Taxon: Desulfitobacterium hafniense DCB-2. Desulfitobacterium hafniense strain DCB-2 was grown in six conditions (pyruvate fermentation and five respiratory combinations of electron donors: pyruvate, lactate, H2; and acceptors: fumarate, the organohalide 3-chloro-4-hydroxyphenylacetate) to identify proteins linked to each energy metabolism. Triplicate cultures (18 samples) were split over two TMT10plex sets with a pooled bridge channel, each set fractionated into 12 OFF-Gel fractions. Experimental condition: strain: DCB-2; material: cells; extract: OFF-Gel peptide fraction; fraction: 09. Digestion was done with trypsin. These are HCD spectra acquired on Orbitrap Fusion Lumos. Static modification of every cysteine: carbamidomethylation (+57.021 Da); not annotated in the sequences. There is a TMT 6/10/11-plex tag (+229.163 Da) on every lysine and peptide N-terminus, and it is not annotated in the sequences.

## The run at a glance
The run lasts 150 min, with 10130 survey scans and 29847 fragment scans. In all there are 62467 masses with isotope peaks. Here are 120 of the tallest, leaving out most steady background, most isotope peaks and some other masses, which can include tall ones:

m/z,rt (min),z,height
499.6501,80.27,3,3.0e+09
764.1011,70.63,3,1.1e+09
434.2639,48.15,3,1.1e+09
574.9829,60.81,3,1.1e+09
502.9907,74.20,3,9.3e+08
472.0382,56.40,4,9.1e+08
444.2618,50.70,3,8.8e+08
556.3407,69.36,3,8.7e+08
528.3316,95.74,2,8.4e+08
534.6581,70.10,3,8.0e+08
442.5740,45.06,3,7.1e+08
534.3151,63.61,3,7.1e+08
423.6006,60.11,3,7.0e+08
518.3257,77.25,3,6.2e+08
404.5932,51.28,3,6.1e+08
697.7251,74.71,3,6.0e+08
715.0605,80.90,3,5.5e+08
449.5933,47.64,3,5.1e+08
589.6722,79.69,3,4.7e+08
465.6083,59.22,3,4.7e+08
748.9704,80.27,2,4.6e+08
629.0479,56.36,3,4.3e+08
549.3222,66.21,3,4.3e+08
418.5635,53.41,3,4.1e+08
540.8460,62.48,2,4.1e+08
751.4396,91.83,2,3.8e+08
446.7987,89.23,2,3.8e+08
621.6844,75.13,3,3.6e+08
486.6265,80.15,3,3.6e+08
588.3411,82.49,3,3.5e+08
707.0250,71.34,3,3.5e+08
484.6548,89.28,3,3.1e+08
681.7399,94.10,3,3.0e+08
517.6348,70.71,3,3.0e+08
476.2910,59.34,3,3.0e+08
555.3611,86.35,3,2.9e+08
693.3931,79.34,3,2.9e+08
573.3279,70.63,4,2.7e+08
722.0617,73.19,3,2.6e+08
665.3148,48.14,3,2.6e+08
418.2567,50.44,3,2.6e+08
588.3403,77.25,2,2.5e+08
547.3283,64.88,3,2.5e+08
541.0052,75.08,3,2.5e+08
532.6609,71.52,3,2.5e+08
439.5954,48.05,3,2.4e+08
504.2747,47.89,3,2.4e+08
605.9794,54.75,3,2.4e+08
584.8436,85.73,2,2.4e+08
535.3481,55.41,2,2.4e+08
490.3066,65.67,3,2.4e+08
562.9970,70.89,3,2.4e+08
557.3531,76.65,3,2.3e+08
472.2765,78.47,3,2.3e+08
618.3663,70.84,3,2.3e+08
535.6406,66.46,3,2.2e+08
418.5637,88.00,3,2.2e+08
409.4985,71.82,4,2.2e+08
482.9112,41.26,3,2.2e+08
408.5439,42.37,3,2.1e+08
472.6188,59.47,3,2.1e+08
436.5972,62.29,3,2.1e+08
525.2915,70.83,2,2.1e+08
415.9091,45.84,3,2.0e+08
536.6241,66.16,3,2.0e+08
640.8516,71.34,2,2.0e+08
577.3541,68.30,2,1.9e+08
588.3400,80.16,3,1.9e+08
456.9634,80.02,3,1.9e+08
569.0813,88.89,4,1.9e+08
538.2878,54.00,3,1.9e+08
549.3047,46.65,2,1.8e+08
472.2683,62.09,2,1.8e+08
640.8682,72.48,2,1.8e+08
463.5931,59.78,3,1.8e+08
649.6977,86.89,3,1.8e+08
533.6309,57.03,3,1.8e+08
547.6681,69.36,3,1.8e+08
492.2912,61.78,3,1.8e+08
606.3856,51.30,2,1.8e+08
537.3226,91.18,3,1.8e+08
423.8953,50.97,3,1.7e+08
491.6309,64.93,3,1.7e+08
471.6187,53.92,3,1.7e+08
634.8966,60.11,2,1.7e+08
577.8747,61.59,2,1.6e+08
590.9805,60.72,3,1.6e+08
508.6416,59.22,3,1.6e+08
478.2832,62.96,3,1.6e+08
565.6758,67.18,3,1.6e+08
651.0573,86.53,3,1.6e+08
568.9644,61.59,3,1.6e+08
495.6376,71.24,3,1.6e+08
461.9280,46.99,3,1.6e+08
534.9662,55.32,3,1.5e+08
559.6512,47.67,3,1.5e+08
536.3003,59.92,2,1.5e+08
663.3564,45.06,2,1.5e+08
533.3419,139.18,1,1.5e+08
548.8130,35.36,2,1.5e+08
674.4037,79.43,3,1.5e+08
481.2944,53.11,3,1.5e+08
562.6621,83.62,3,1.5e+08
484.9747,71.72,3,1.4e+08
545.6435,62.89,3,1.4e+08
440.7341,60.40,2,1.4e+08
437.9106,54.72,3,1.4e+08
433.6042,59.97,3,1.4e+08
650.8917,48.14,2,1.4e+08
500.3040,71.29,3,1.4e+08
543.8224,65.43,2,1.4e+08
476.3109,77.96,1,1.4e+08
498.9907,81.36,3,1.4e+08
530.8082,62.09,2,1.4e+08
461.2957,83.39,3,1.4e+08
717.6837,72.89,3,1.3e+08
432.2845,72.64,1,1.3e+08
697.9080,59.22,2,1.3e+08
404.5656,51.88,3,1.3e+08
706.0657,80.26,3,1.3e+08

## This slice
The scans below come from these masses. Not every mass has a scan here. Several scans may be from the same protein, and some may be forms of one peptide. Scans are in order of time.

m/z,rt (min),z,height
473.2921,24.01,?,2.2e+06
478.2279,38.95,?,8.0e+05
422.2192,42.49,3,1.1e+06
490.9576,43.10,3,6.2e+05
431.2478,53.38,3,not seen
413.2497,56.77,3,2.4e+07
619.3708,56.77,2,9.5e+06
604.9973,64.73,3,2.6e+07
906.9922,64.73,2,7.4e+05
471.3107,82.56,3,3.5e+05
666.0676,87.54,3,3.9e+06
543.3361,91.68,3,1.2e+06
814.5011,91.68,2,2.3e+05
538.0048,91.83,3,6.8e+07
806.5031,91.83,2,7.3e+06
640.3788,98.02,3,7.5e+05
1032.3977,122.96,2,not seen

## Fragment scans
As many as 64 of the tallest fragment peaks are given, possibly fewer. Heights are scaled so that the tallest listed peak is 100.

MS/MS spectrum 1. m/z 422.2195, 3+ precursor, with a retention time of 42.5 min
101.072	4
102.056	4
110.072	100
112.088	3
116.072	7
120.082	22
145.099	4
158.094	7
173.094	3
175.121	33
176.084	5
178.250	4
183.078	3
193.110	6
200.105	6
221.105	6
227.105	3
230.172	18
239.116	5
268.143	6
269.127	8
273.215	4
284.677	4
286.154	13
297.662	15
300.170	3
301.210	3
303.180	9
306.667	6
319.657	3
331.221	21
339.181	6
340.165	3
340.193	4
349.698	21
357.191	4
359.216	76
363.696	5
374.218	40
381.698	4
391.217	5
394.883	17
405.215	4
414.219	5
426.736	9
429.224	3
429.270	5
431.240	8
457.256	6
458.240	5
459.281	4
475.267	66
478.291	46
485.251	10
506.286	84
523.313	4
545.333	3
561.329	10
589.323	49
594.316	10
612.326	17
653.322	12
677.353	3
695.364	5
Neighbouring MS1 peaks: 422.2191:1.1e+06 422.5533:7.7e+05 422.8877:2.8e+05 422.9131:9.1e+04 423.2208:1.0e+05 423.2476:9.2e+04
What each peak is: y1 at 175.121; y2 at 303.180; y3 at 374.218; y4 at 475.267; y5 at 612.326; y5++ at 306.667; b1 at 359.216; b2 at 506.286; b3 at 653.322; y1-NH3 at 158.094; y2-NH3 at 286.154; y3-NH3 at 357.191; y4-H2O at 457.256; y4-NH3 at 458.240; y5-H2O at 594.316; y5-H2O++ at 297.662; y6-CH4SO at 695.364; b3-CH4SO at 589.323; a1 at 331.221; a2 at 478.291; internal-TA-CO at 145.099; internal-TA at 173.094; internal-AQ at 200.105; internal-HT-H2O at 221.105; internal-HT at 239.116; immonium Q at 101.072; immonium E at 102.056; immonium H at 110.072; immonium R-NH3 at 112.088; immonium F at 120.082; intact tag at 230.172
Assignment: EFM[Oxidation]HTAQR
Certainty: confident
Protein: Putative sigma54 specific transcriptional regulator (Dhaf_4873, B8G0D1)

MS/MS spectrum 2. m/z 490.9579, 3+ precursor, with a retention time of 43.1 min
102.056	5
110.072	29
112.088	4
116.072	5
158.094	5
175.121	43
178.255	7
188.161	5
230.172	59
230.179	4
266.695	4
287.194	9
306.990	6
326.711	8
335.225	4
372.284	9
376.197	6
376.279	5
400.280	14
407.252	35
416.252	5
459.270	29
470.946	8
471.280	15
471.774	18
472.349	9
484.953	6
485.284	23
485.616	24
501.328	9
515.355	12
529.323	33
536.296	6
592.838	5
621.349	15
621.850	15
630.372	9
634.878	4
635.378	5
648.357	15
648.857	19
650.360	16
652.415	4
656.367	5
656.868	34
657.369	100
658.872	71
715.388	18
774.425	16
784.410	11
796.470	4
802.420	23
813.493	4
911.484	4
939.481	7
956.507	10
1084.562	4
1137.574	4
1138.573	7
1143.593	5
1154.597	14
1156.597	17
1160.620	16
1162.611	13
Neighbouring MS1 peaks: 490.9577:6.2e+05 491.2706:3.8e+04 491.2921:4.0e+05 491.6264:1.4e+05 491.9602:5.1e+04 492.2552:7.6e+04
What each peak is: y1 at 175.121; y2++ at 266.695; y3++ at 335.225; y5 at 813.493; y5++ at 407.252; y6++ at 471.774; y7++ at 536.296; y8++ at 592.838; b1 at 287.194; b2 at 400.280; b3 at 529.323; b5 at 715.388; b6 at 802.420; b7 at 939.481; y1-NH3 at 158.094; y2-NH3 at 515.355; y3-NH3 at 652.415; y3-NH3++ at 326.711; y5-NH3 at 796.470; b6-H2O at 784.410; a2 at 372.284; a3 at 501.328; a6 at 774.425; a7 at 911.484; p-H2O+++ at 484.953; p-NH3+++ at 485.284; immonium E at 102.056; immonium H at 110.072; immonium R-NH3 at 112.088; intact tag at 230.172; p-NH3+++ 13C at 485.616
Assignment: GLEEGSHKR
Certainty: confident
Protein: Glycerol-3-phosphate dehydrogenase [NAD(P)+] (gpsA, Q24VA4)

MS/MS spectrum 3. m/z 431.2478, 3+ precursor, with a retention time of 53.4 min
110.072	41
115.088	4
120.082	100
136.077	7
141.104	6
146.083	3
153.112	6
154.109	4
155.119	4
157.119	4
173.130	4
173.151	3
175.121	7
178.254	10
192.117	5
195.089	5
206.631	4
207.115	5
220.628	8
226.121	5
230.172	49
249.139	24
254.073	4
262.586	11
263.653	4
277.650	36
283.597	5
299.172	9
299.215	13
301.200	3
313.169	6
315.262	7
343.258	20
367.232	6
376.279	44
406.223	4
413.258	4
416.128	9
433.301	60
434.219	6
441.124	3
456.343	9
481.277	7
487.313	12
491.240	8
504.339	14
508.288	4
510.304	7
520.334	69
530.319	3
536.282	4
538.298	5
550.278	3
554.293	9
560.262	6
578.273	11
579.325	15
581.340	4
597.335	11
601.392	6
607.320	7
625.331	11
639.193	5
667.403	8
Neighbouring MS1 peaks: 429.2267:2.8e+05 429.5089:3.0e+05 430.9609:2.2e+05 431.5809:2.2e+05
What each peak is: y1 at 376.279; y2 at 433.301; y3 at 520.334; y4 at 667.403; b1++ at 192.117; b2++ at 220.628; b3++ at 249.139; b4 at 554.293; b4++ at 277.650; b5 at 625.331; b5++ at 313.169; b4-H2O at 536.282; b5-H2O at 607.320; a5 at 597.335; immonium H at 110.072; immonium F at 120.082; intact tag at 230.172
Assignment: H[Oxidation]GGGAFSGK
Certainty: possible
Protein: S-adenosylmethionine synthase (metK, B8FSB9), if the peptide is right

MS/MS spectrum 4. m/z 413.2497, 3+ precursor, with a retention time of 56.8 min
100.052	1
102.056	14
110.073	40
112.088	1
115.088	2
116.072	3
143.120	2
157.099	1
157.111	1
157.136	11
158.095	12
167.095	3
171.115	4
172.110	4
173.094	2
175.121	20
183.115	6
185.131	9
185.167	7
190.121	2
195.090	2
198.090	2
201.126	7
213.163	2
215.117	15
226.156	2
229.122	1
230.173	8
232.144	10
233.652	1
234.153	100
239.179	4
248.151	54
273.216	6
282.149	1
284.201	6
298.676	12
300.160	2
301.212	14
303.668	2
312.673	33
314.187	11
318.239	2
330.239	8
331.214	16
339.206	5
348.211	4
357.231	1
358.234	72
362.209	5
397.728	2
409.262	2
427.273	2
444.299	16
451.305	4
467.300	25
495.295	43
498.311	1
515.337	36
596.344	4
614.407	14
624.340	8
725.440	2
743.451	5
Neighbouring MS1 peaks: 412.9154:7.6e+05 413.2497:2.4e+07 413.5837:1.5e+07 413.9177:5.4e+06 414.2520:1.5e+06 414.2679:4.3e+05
What each peak is: y1 at 175.121; y2 at 232.144; y3 at 331.214; y4 at 444.299; y5 at 515.337; y6 at 614.407; y7 at 743.451; b1 at 301.212; b2 at 358.234; b3 at 495.295; b3++ at 248.151; b4 at 624.340; b4++ at 312.673; b5++ at 362.209; b6++ at 397.728; y1-H2O at 157.111; y1-NH3 at 158.095; y2-NH3 at 215.117; y3-NH3 at 314.187; y4-NH3 at 427.273; y5-NH3 at 498.311; y7-H2O at 725.440; b4-H2O++ at 303.668; a1 at 273.216; a2 at 330.239; a3 at 467.300; a4 at 596.344; internal-VA-CO at 143.120; internal-VG at 157.099; internal-AL-CO at 157.136; internal-GH-CO at 167.095; internal-VA at 171.115; internal-AL at 185.131; internal-LV-CO at 185.167; internal-GH at 195.090; internal-EV-CO at 201.126; internal-LV at 213.163; internal-EV at 229.122; internal-EVA-H2O at 282.149; internal-VAL at 284.201; internal-EVA at 300.160; immonium E at 102.056; immonium H at 110.073; immonium R-NH3 at 112.088; intact tag at 230.173
Assignment: AGHEVALVGR
Certainty: confident
Protein: Glycerol-3-phosphate dehydrogenase [NAD(P)+] (gpsA, Q24VA4)

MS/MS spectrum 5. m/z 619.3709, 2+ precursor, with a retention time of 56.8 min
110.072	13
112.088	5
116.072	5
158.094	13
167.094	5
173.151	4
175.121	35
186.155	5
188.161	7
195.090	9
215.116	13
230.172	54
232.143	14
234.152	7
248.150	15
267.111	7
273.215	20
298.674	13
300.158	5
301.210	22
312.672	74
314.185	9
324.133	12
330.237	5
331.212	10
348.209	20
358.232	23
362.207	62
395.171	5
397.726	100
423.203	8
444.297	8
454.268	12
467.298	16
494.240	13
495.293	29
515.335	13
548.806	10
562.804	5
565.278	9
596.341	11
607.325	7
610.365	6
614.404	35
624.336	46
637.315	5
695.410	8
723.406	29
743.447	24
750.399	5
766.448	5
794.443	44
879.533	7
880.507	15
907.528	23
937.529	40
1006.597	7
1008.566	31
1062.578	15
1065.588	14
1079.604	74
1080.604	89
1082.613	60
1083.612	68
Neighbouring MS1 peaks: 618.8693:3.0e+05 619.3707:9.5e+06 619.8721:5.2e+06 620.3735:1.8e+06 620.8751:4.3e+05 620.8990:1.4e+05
The same neutral mass as scan 4, at another charge and at about the same time. The peaks in common include that scan's b6++, y1, y2, y3, y4, y5, y6 and y7.
What each peak is: y1 at 175.121; y2 at 232.143; y3 at 331.212; y4 at 444.297; y5 at 515.335; y6 at 614.404; y7 at 743.447; y8 at 880.507; y9 at 937.529; b1 at 301.210; b2 at 358.232; b3 at 495.293; b4 at 624.336; b5 at 723.406; b5++ at 362.207; b6 at 794.443; b6++ at 397.726; b7 at 907.528; b7++ at 454.268; b8 at 1006.597; y1-NH3 at 158.094; y2-NH3 at 215.116; y3-NH3 at 314.185; a1 at 273.215; a2 at 330.237; a3 at 467.298; a4 at 596.341; a5 at 695.410; a6 at 766.448; a7 at 879.533; p-H2O++ at 610.365; internal-GH-CO at 167.094; internal-GH at 195.090; internal-HE at 267.111; internal-EVA at 300.158; internal-GHE at 324.133; internal-GHEV at 423.203; immonium H at 110.072; immonium R-NH3 at 112.088; intact tag at 230.172
Assignment: AGHEVALVGR
Certainty: confident
Protein: Glycerol-3-phosphate dehydrogenase [NAD(P)+] (gpsA, Q24VA4)

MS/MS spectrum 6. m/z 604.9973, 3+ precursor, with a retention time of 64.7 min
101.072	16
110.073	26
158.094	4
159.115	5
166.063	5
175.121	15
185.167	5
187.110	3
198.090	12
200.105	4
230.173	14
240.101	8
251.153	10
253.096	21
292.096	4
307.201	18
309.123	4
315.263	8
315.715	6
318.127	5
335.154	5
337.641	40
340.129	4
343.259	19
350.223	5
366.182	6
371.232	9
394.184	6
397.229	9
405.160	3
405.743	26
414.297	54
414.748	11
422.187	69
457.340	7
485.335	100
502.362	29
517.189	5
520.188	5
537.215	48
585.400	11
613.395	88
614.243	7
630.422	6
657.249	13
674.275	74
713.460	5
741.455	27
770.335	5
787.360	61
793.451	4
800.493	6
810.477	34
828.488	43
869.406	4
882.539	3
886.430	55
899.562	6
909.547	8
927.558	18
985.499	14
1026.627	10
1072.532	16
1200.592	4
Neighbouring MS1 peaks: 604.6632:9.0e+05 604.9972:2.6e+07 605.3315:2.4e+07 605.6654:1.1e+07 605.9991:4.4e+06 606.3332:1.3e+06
What each peak is: y1 at 175.121; y2 at 335.154; y3 at 422.187; y4 at 537.215; y5 at 674.275; y5++ at 337.641; y6 at 787.360; y6++ at 394.184; y7 at 886.430; y8 at 985.499; y9 at 1072.532; y10 at 1200.592; b1 at 343.259; b2 at 414.297; b3 at 485.335; b4 at 613.395; b5 at 741.455; b6 at 828.488; b7 at 927.558; b8 at 1026.627; y1-NH3 at 158.094; y2-NH3 at 318.127; y3-NH3 at 405.160; y4-NH3 at 520.188; y5-NH3 at 657.249; y6-NH3 at 770.335; y7-NH3 at 869.406; b6-H2O at 810.477; b7-H2O at 909.547; a1 at 315.263; a3 at 457.340; a4 at 585.400; a5 at 713.460; a6 at 800.493; a7 at 899.562; internal-SV-CO at 159.115; internal-SV at 187.110; internal-AQ at 200.105; internal-IH at 251.153; internal-HD at 253.096; internal-HDS at 340.129; internal-VIH at 350.223; internal-IHD at 366.182; immonium Q at 101.072; immonium H at 110.073; intact tag at 230.173
Assignment: IAAQQSVVIHDSCR
Certainty: confident
Protein: Cysteine-rich domain-containing protein (Dhaf_2911, B8FYL1)

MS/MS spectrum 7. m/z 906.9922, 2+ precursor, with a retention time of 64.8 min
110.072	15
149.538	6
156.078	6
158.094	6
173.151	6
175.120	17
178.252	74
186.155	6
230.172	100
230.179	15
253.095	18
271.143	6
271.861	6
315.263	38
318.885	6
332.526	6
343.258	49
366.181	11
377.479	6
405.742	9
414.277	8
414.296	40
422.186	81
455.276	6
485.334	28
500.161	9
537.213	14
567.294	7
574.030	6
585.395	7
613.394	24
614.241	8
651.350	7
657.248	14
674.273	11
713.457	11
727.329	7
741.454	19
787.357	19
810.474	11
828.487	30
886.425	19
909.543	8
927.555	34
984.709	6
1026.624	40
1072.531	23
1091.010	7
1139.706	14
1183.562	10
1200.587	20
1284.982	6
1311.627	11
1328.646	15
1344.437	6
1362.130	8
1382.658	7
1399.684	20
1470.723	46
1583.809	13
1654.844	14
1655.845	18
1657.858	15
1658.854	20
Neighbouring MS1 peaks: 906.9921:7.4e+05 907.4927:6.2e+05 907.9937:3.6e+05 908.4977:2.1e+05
Same neutral mass as scan 6, at another charge and at about the same time. The peaks in common include that scan's y1, y3, y4, y5, y6, y7, y9 and y10.
What each peak is: y1 at 175.120; y3 at 422.186; y4 at 537.213; y5 at 674.273; y6 at 787.357; y7 at 886.425; y9 at 1072.531; y10 at 1200.587; y11 at 1328.646; y12 at 1399.684; y13 at 1470.723; b1 at 343.258; b2 at 414.296; b3 at 485.334; b4 at 613.394; b5 at 741.454; b6 at 828.487; b7 at 927.555; b8 at 1026.624; b9 at 1139.706; y1-NH3 at 158.094; y5-NH3 at 657.248; y10-NH3 at 1183.562; y11-NH3 at 1311.627; y12-NH3 at 1382.658; b6-H2O at 810.474; b7-H2O at 909.543; a1 at 315.263; a4 at 585.395; a5 at 713.457; internal-HD at 253.095; internal-AAQ at 271.143; internal-IHD at 366.181; internal-HDSC at 500.161; immonium H at 110.072; intact tag at 230.172
Assignment: IAAQQSVVIHDSCR
Certainty: confident
Protein: Cysteine-rich domain-containing protein (Dhaf_2911, B8FYL1)

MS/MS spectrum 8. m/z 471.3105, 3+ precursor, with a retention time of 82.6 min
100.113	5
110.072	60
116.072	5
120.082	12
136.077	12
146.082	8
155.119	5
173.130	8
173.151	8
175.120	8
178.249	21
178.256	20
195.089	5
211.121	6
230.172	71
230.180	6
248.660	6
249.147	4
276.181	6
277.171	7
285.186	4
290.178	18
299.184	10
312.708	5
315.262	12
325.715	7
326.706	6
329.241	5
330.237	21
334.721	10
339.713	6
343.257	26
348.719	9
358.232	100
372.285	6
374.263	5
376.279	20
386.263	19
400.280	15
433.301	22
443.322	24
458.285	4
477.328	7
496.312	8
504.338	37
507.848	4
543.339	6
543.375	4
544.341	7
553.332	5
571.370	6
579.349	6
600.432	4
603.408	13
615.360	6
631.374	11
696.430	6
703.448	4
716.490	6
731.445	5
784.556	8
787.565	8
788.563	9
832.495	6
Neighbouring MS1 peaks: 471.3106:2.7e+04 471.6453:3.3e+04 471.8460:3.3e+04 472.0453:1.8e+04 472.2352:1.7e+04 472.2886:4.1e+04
What each peak is: y1 at 376.279; y2 at 433.301; y3 at 504.338; y4 at 603.408; y5 at 716.490; b1 at 343.257; b2 at 496.312; b2++ at 248.660; b3++ at 299.184; b4 at 696.430; b4++ at 348.719; b3-H2O at 579.349; b3-H2O++ at 290.178; b4-H2O++ at 339.713; a1 at 315.262; immonium H at 110.072; intact tag at 230.172
Assignment: IH[Oxidation]TVLVAGK
Certainty: probable
Protein: Uncharacterized protein (Dhaf_3280, B8G2E8)

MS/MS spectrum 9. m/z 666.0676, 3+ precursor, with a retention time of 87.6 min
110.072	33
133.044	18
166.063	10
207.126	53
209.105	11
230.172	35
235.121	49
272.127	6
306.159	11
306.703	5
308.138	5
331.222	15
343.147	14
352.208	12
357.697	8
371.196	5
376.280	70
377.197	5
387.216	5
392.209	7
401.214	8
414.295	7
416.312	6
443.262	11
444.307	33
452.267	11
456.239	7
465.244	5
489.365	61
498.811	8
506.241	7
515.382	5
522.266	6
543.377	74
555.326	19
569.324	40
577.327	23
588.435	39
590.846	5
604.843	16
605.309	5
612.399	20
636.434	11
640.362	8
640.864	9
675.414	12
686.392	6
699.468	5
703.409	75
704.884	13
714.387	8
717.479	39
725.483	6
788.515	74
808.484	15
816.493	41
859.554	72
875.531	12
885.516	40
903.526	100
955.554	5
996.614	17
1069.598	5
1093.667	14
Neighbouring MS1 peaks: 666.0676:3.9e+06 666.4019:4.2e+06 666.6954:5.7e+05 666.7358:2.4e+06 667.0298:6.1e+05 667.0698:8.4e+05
What each peak is: y1 at 376.280; y2 at 489.365; y3 at 588.435; y4 at 717.479; y5 at 788.515; y6 at 859.554; y7 at 996.614; y7++ at 498.811; y8 at 1093.667; b1 at 331.222; b2 at 444.307; b3 at 543.377; b4 at 703.409; b5 at 816.493; b6 at 903.526; b8++ at 569.324; b9++ at 604.843; b10++ at 640.362; b11++ at 704.884; y4-H2O at 699.468; b6-H2O at 885.516; a2 at 416.312; a3 at 515.382; a4 at 675.414; a6 at 875.531; internal-PH-CO at 207.126; internal-HA at 209.105; internal-PH at 235.121; internal-AAE at 272.127; internal-PHA at 306.159; internal-AAEV at 371.196; internal-PHAA at 377.197; internal-PHAAE at 506.241; internal-PHAAEV at 605.309; immonium H at 110.072; immonium C(cam) at 133.044; intact tag at 230.172; b10++ 13C at 640.864
Assignment: TIVCLSPHAAEVIK
Certainty: confident
Protein: Cysteine-rich domain-containing protein (Dhaf_2911, B8FYL1)

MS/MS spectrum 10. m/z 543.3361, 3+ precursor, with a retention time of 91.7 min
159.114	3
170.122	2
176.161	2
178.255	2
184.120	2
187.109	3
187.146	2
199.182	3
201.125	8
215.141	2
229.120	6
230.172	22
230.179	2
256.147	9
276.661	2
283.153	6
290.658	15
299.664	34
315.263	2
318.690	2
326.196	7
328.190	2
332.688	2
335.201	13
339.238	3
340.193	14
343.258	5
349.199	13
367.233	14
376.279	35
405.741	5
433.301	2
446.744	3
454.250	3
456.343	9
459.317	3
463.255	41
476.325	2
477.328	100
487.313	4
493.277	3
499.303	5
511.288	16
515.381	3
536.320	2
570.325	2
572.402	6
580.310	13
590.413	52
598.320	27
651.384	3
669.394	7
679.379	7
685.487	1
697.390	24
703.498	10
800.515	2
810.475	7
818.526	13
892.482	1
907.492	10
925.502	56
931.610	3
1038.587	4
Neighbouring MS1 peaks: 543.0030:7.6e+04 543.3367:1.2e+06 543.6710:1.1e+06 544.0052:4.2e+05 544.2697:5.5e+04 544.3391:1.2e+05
What each peak is: none made
Assignment: unidentified

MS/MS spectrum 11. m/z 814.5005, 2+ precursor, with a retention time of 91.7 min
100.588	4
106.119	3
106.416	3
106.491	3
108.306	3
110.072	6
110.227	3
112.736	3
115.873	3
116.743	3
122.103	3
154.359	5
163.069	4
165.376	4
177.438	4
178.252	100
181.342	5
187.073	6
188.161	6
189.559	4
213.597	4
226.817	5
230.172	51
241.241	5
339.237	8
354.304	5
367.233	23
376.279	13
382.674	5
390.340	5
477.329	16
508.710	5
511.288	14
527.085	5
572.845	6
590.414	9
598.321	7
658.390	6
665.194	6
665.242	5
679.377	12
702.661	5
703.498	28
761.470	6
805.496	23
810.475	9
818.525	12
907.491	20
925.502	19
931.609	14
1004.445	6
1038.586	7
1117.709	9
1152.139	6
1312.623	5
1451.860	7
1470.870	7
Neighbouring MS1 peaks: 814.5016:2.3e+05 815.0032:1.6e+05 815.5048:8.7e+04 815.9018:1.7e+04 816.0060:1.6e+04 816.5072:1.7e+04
What each peak is: y1 at 376.279; y2 at 477.329; y3 at 590.414; y4 at 703.498; y5 at 818.525; y6 at 931.609; y8 at 1117.709; b2 at 511.288; b3 at 598.321; b5 at 810.475; b6 at 925.502; b7 at 1038.586; b4-H2O at 679.377; b6-H2O at 907.491; p-H2O++ at 805.496; immonium H at 110.072; intact tag at 230.172
Assignment: H[Oxidation]QSVLDILTK
Certainty: unlikely
Protein: DUF1573 domain-containing protein (Dhaf_0391, B8G1T5), if the peptide is right

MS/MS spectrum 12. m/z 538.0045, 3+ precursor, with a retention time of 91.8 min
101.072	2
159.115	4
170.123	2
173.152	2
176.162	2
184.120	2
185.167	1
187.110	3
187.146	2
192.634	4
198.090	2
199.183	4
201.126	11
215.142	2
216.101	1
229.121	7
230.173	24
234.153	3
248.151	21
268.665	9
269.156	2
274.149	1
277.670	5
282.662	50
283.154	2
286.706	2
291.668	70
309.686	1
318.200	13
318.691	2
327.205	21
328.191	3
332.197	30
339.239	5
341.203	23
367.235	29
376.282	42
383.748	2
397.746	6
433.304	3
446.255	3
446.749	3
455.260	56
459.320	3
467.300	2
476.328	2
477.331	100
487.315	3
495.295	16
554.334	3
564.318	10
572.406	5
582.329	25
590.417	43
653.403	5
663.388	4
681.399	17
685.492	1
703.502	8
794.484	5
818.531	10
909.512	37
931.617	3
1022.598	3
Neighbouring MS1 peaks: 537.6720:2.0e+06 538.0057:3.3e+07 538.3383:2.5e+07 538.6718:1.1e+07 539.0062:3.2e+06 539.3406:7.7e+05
What each peak is: y1 at 376.282; y2 at 477.331; y3 at 590.417; y4 at 703.502; y5 at 818.531; y6 at 931.617; b1 at 367.235; b1++ at 184.120; b2 at 495.295; b2++ at 248.151; b3 at 582.329; b3++ at 291.668; b4 at 681.399; b4++ at 341.203; b5 at 794.484; b5++ at 397.746; b6 at 909.512; b6++ at 455.260; b7 at 1022.598; y2-H2O at 459.320; y3-H2O at 572.406; y3-H2O++ at 286.706; y4-H2O at 685.492; b3-H2O at 564.318; b3-H2O++ at 282.662; b3-NH3++ at 283.154; b4-H2O at 663.388; b4-H2O++ at 332.197; b6-H2O++ at 446.255; b6-NH3++ at 446.749; a1 at 339.239; a2 at 467.300; a3 at 554.334; a4 at 653.403; internal-SV-CO at 159.115; internal-SV at 187.110; internal-LT-CO at 187.146; internal-QS-H2O at 198.090; internal-LD-CO at 201.126; internal-LT at 215.142; internal-QS at 216.101; internal-LD at 229.121; internal-VLD at 328.191; immonium Q at 101.072; intact tag at 230.173
Assignment: HQSVLDILTK
Certainty: confident
Protein: DUF1573 domain-containing protein (Dhaf_0391, B8G1T5)

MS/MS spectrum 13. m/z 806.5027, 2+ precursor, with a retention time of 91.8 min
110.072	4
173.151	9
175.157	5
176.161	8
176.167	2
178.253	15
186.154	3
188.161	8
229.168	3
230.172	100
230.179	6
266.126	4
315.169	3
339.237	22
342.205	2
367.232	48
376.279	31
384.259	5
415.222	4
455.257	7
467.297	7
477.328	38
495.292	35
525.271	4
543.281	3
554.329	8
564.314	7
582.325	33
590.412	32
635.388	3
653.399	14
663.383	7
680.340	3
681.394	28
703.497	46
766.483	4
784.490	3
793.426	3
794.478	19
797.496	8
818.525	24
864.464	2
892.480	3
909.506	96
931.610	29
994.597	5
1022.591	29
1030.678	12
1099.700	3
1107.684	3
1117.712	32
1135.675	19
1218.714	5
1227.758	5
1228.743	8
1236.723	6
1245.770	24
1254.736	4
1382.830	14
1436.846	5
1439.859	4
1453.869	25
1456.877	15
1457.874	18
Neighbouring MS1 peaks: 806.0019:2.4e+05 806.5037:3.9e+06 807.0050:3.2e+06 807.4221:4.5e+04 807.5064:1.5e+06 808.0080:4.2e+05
Same neutral mass as scan 12, at another charge and at about the same time. Shared peaks include that scan's b6++, b7, y1, y2, y3, y4, y5 and y6.
What each peak is: y1 at 376.279; y2 at 477.328; y3 at 590.412; y4 at 703.497; y5 at 818.525; y6 at 931.610; y7 at 1030.678; y8 at 1117.712; y9 at 1245.770; b1 at 367.232; b2 at 495.292; b3 at 582.325; b4 at 681.394; b5 at 794.478; b6 at 909.506; b6++ at 455.257; b7 at 1022.591; b8 at 1135.675; b9 at 1236.723; y8-H2O at 1099.700; y9-H2O at 1227.758; y9-NH3 at 1228.743; b3-H2O at 564.314; b4-H2O at 663.383; b6-NH3 at 892.480; b9-H2O at 1218.714; a1 at 339.237; a2 at 467.297; a3 at 554.329; a4 at 653.399; a5 at 766.483; a7 at 994.597; a8 at 1107.684; p-H2O++ at 797.496; internal-QSV at 315.169; internal-LDI at 342.205; internal-SVLD at 415.222; immonium H at 110.072; intact tag at 230.172
Assignment: HQSVLDILTK
Certainty: confident
Protein: DUF1573 domain-containing protein (Dhaf_0391, B8G1T5)

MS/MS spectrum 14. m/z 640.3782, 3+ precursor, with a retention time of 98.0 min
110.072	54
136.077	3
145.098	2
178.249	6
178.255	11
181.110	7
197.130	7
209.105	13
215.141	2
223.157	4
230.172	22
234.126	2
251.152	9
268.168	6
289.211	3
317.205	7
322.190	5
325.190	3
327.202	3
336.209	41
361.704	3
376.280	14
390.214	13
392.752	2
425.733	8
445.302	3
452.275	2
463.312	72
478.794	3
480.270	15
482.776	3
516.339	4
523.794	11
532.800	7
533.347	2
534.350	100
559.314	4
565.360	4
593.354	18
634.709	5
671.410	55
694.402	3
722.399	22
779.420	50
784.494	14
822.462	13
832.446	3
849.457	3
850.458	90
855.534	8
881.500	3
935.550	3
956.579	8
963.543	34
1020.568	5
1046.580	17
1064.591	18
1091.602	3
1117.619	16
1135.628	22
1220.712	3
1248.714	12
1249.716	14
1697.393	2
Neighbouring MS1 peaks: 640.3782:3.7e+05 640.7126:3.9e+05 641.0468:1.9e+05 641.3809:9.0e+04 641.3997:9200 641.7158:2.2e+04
What each peak is: y1 at 376.280; y2 at 463.312; y3 at 534.350; y4 at 671.410; y4++ at 336.209; y5 at 784.494; y5++ at 392.752; y6 at 855.534; y7 at 956.579; y7++ at 478.794; b1 at 317.205; b2 at 480.270; b3 at 593.354; b4 at 722.399; b5 at 779.420; b6 at 850.458; b7 at 963.543; b8 at 1064.591; b9 at 1135.628; b10 at 1248.714; y2-H2O at 445.302; y2-H2O++ at 223.157; y3-H2O at 516.339; y4-H2O++ at 327.202; b6-H2O at 832.446; b8-H2O at 1046.580; b9-H2O at 1117.619; a1 at 289.211; a2 at 452.275; a3 at 565.360; a4 at 694.402; a6 at 822.462; a7 at 935.550; a10 at 1220.712; internal-HA-CO at 181.110; internal-LT-H2O at 197.130; internal-HA at 209.105; internal-LT at 215.141; internal-LH at 251.152; internal-ALH at 322.190; immonium H at 110.072; immonium Y at 136.077; intact tag at 230.172; b10 13C at 1249.716
Assignment: SYLEGALTALHASK
Certainty: confident
Protein: IstB domain protein ATP-binding protein (Dhaf_2785, B8FX90)

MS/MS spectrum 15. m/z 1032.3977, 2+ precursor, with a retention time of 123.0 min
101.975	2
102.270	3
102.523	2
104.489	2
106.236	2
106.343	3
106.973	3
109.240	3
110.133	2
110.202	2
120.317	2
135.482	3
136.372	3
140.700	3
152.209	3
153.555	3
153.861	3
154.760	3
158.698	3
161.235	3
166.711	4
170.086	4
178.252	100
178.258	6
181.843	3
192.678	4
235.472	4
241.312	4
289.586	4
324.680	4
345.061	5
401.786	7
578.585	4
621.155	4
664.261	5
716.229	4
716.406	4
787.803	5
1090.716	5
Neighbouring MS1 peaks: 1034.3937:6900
What each peak is: none made
Assignment: unassigned

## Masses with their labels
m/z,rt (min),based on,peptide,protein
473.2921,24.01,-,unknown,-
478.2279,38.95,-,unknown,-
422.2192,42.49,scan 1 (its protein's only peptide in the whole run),EFM[Oxidation]HTAQR,Putative sigma54 specific transcriptional regulator (B8G0D1) (rests on one peptide)
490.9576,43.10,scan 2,GLEEGSHKR,gpsA
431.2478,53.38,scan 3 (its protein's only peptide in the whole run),H[Oxidation]GGGAFSGK (uncertain),"metK, if the peptide is right (rests on one peptide)"
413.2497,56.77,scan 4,AGHEVALVGR,gpsA
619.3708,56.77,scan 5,AGHEVALVGR,gpsA
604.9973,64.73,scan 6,IAAQQSVVIHDSCR,Cysteine-rich domain-containing protein (B8FYL1)
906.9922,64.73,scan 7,IAAQQSVVIHDSCR,Cysteine-rich domain-containing protein (B8FYL1)
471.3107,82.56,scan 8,IH[Oxidation]TVLVAGK,Uncharacterized protein (B8G2E8)
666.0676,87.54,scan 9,TIVCLSPHAAEVIK,Cysteine-rich domain-containing protein (B8FYL1)
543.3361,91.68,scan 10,unknown,-
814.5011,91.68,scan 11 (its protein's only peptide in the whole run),H[Oxidation]QSVLDILTK (only a guess),"DUF1573 domain-containing protein (B8G1T5), if the peptide is right (rests on one peptide)"
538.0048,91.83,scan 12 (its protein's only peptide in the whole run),HQSVLDILTK,DUF1573 domain-containing protein (B8G1T5) (rests on one peptide)
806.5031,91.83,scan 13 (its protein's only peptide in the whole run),HQSVLDILTK,DUF1573 domain-containing protein (B8G1T5) (rests on one peptide)
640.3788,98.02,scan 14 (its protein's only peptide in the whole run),SYLEGALTALHASK,IstB domain protein ATP-binding protein (B8FX90) (rests on one peptide)
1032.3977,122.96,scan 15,unknown,-

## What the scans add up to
- Scans 2, 4 and 5: 2 peptides of Glycerol-3-phosphate dehydrogenase [NAD(P)+] (gpsA, Q24VA4). These scans cover residues 23-32 and 106-114 of its 352 residues.
- Scans 6, 7 and 9: 2 peptides of Cysteine-rich domain-containing protein (Dhaf_2911, B8FYL1). These scans cover residues 180-193 and 224-237 of its 339 residues.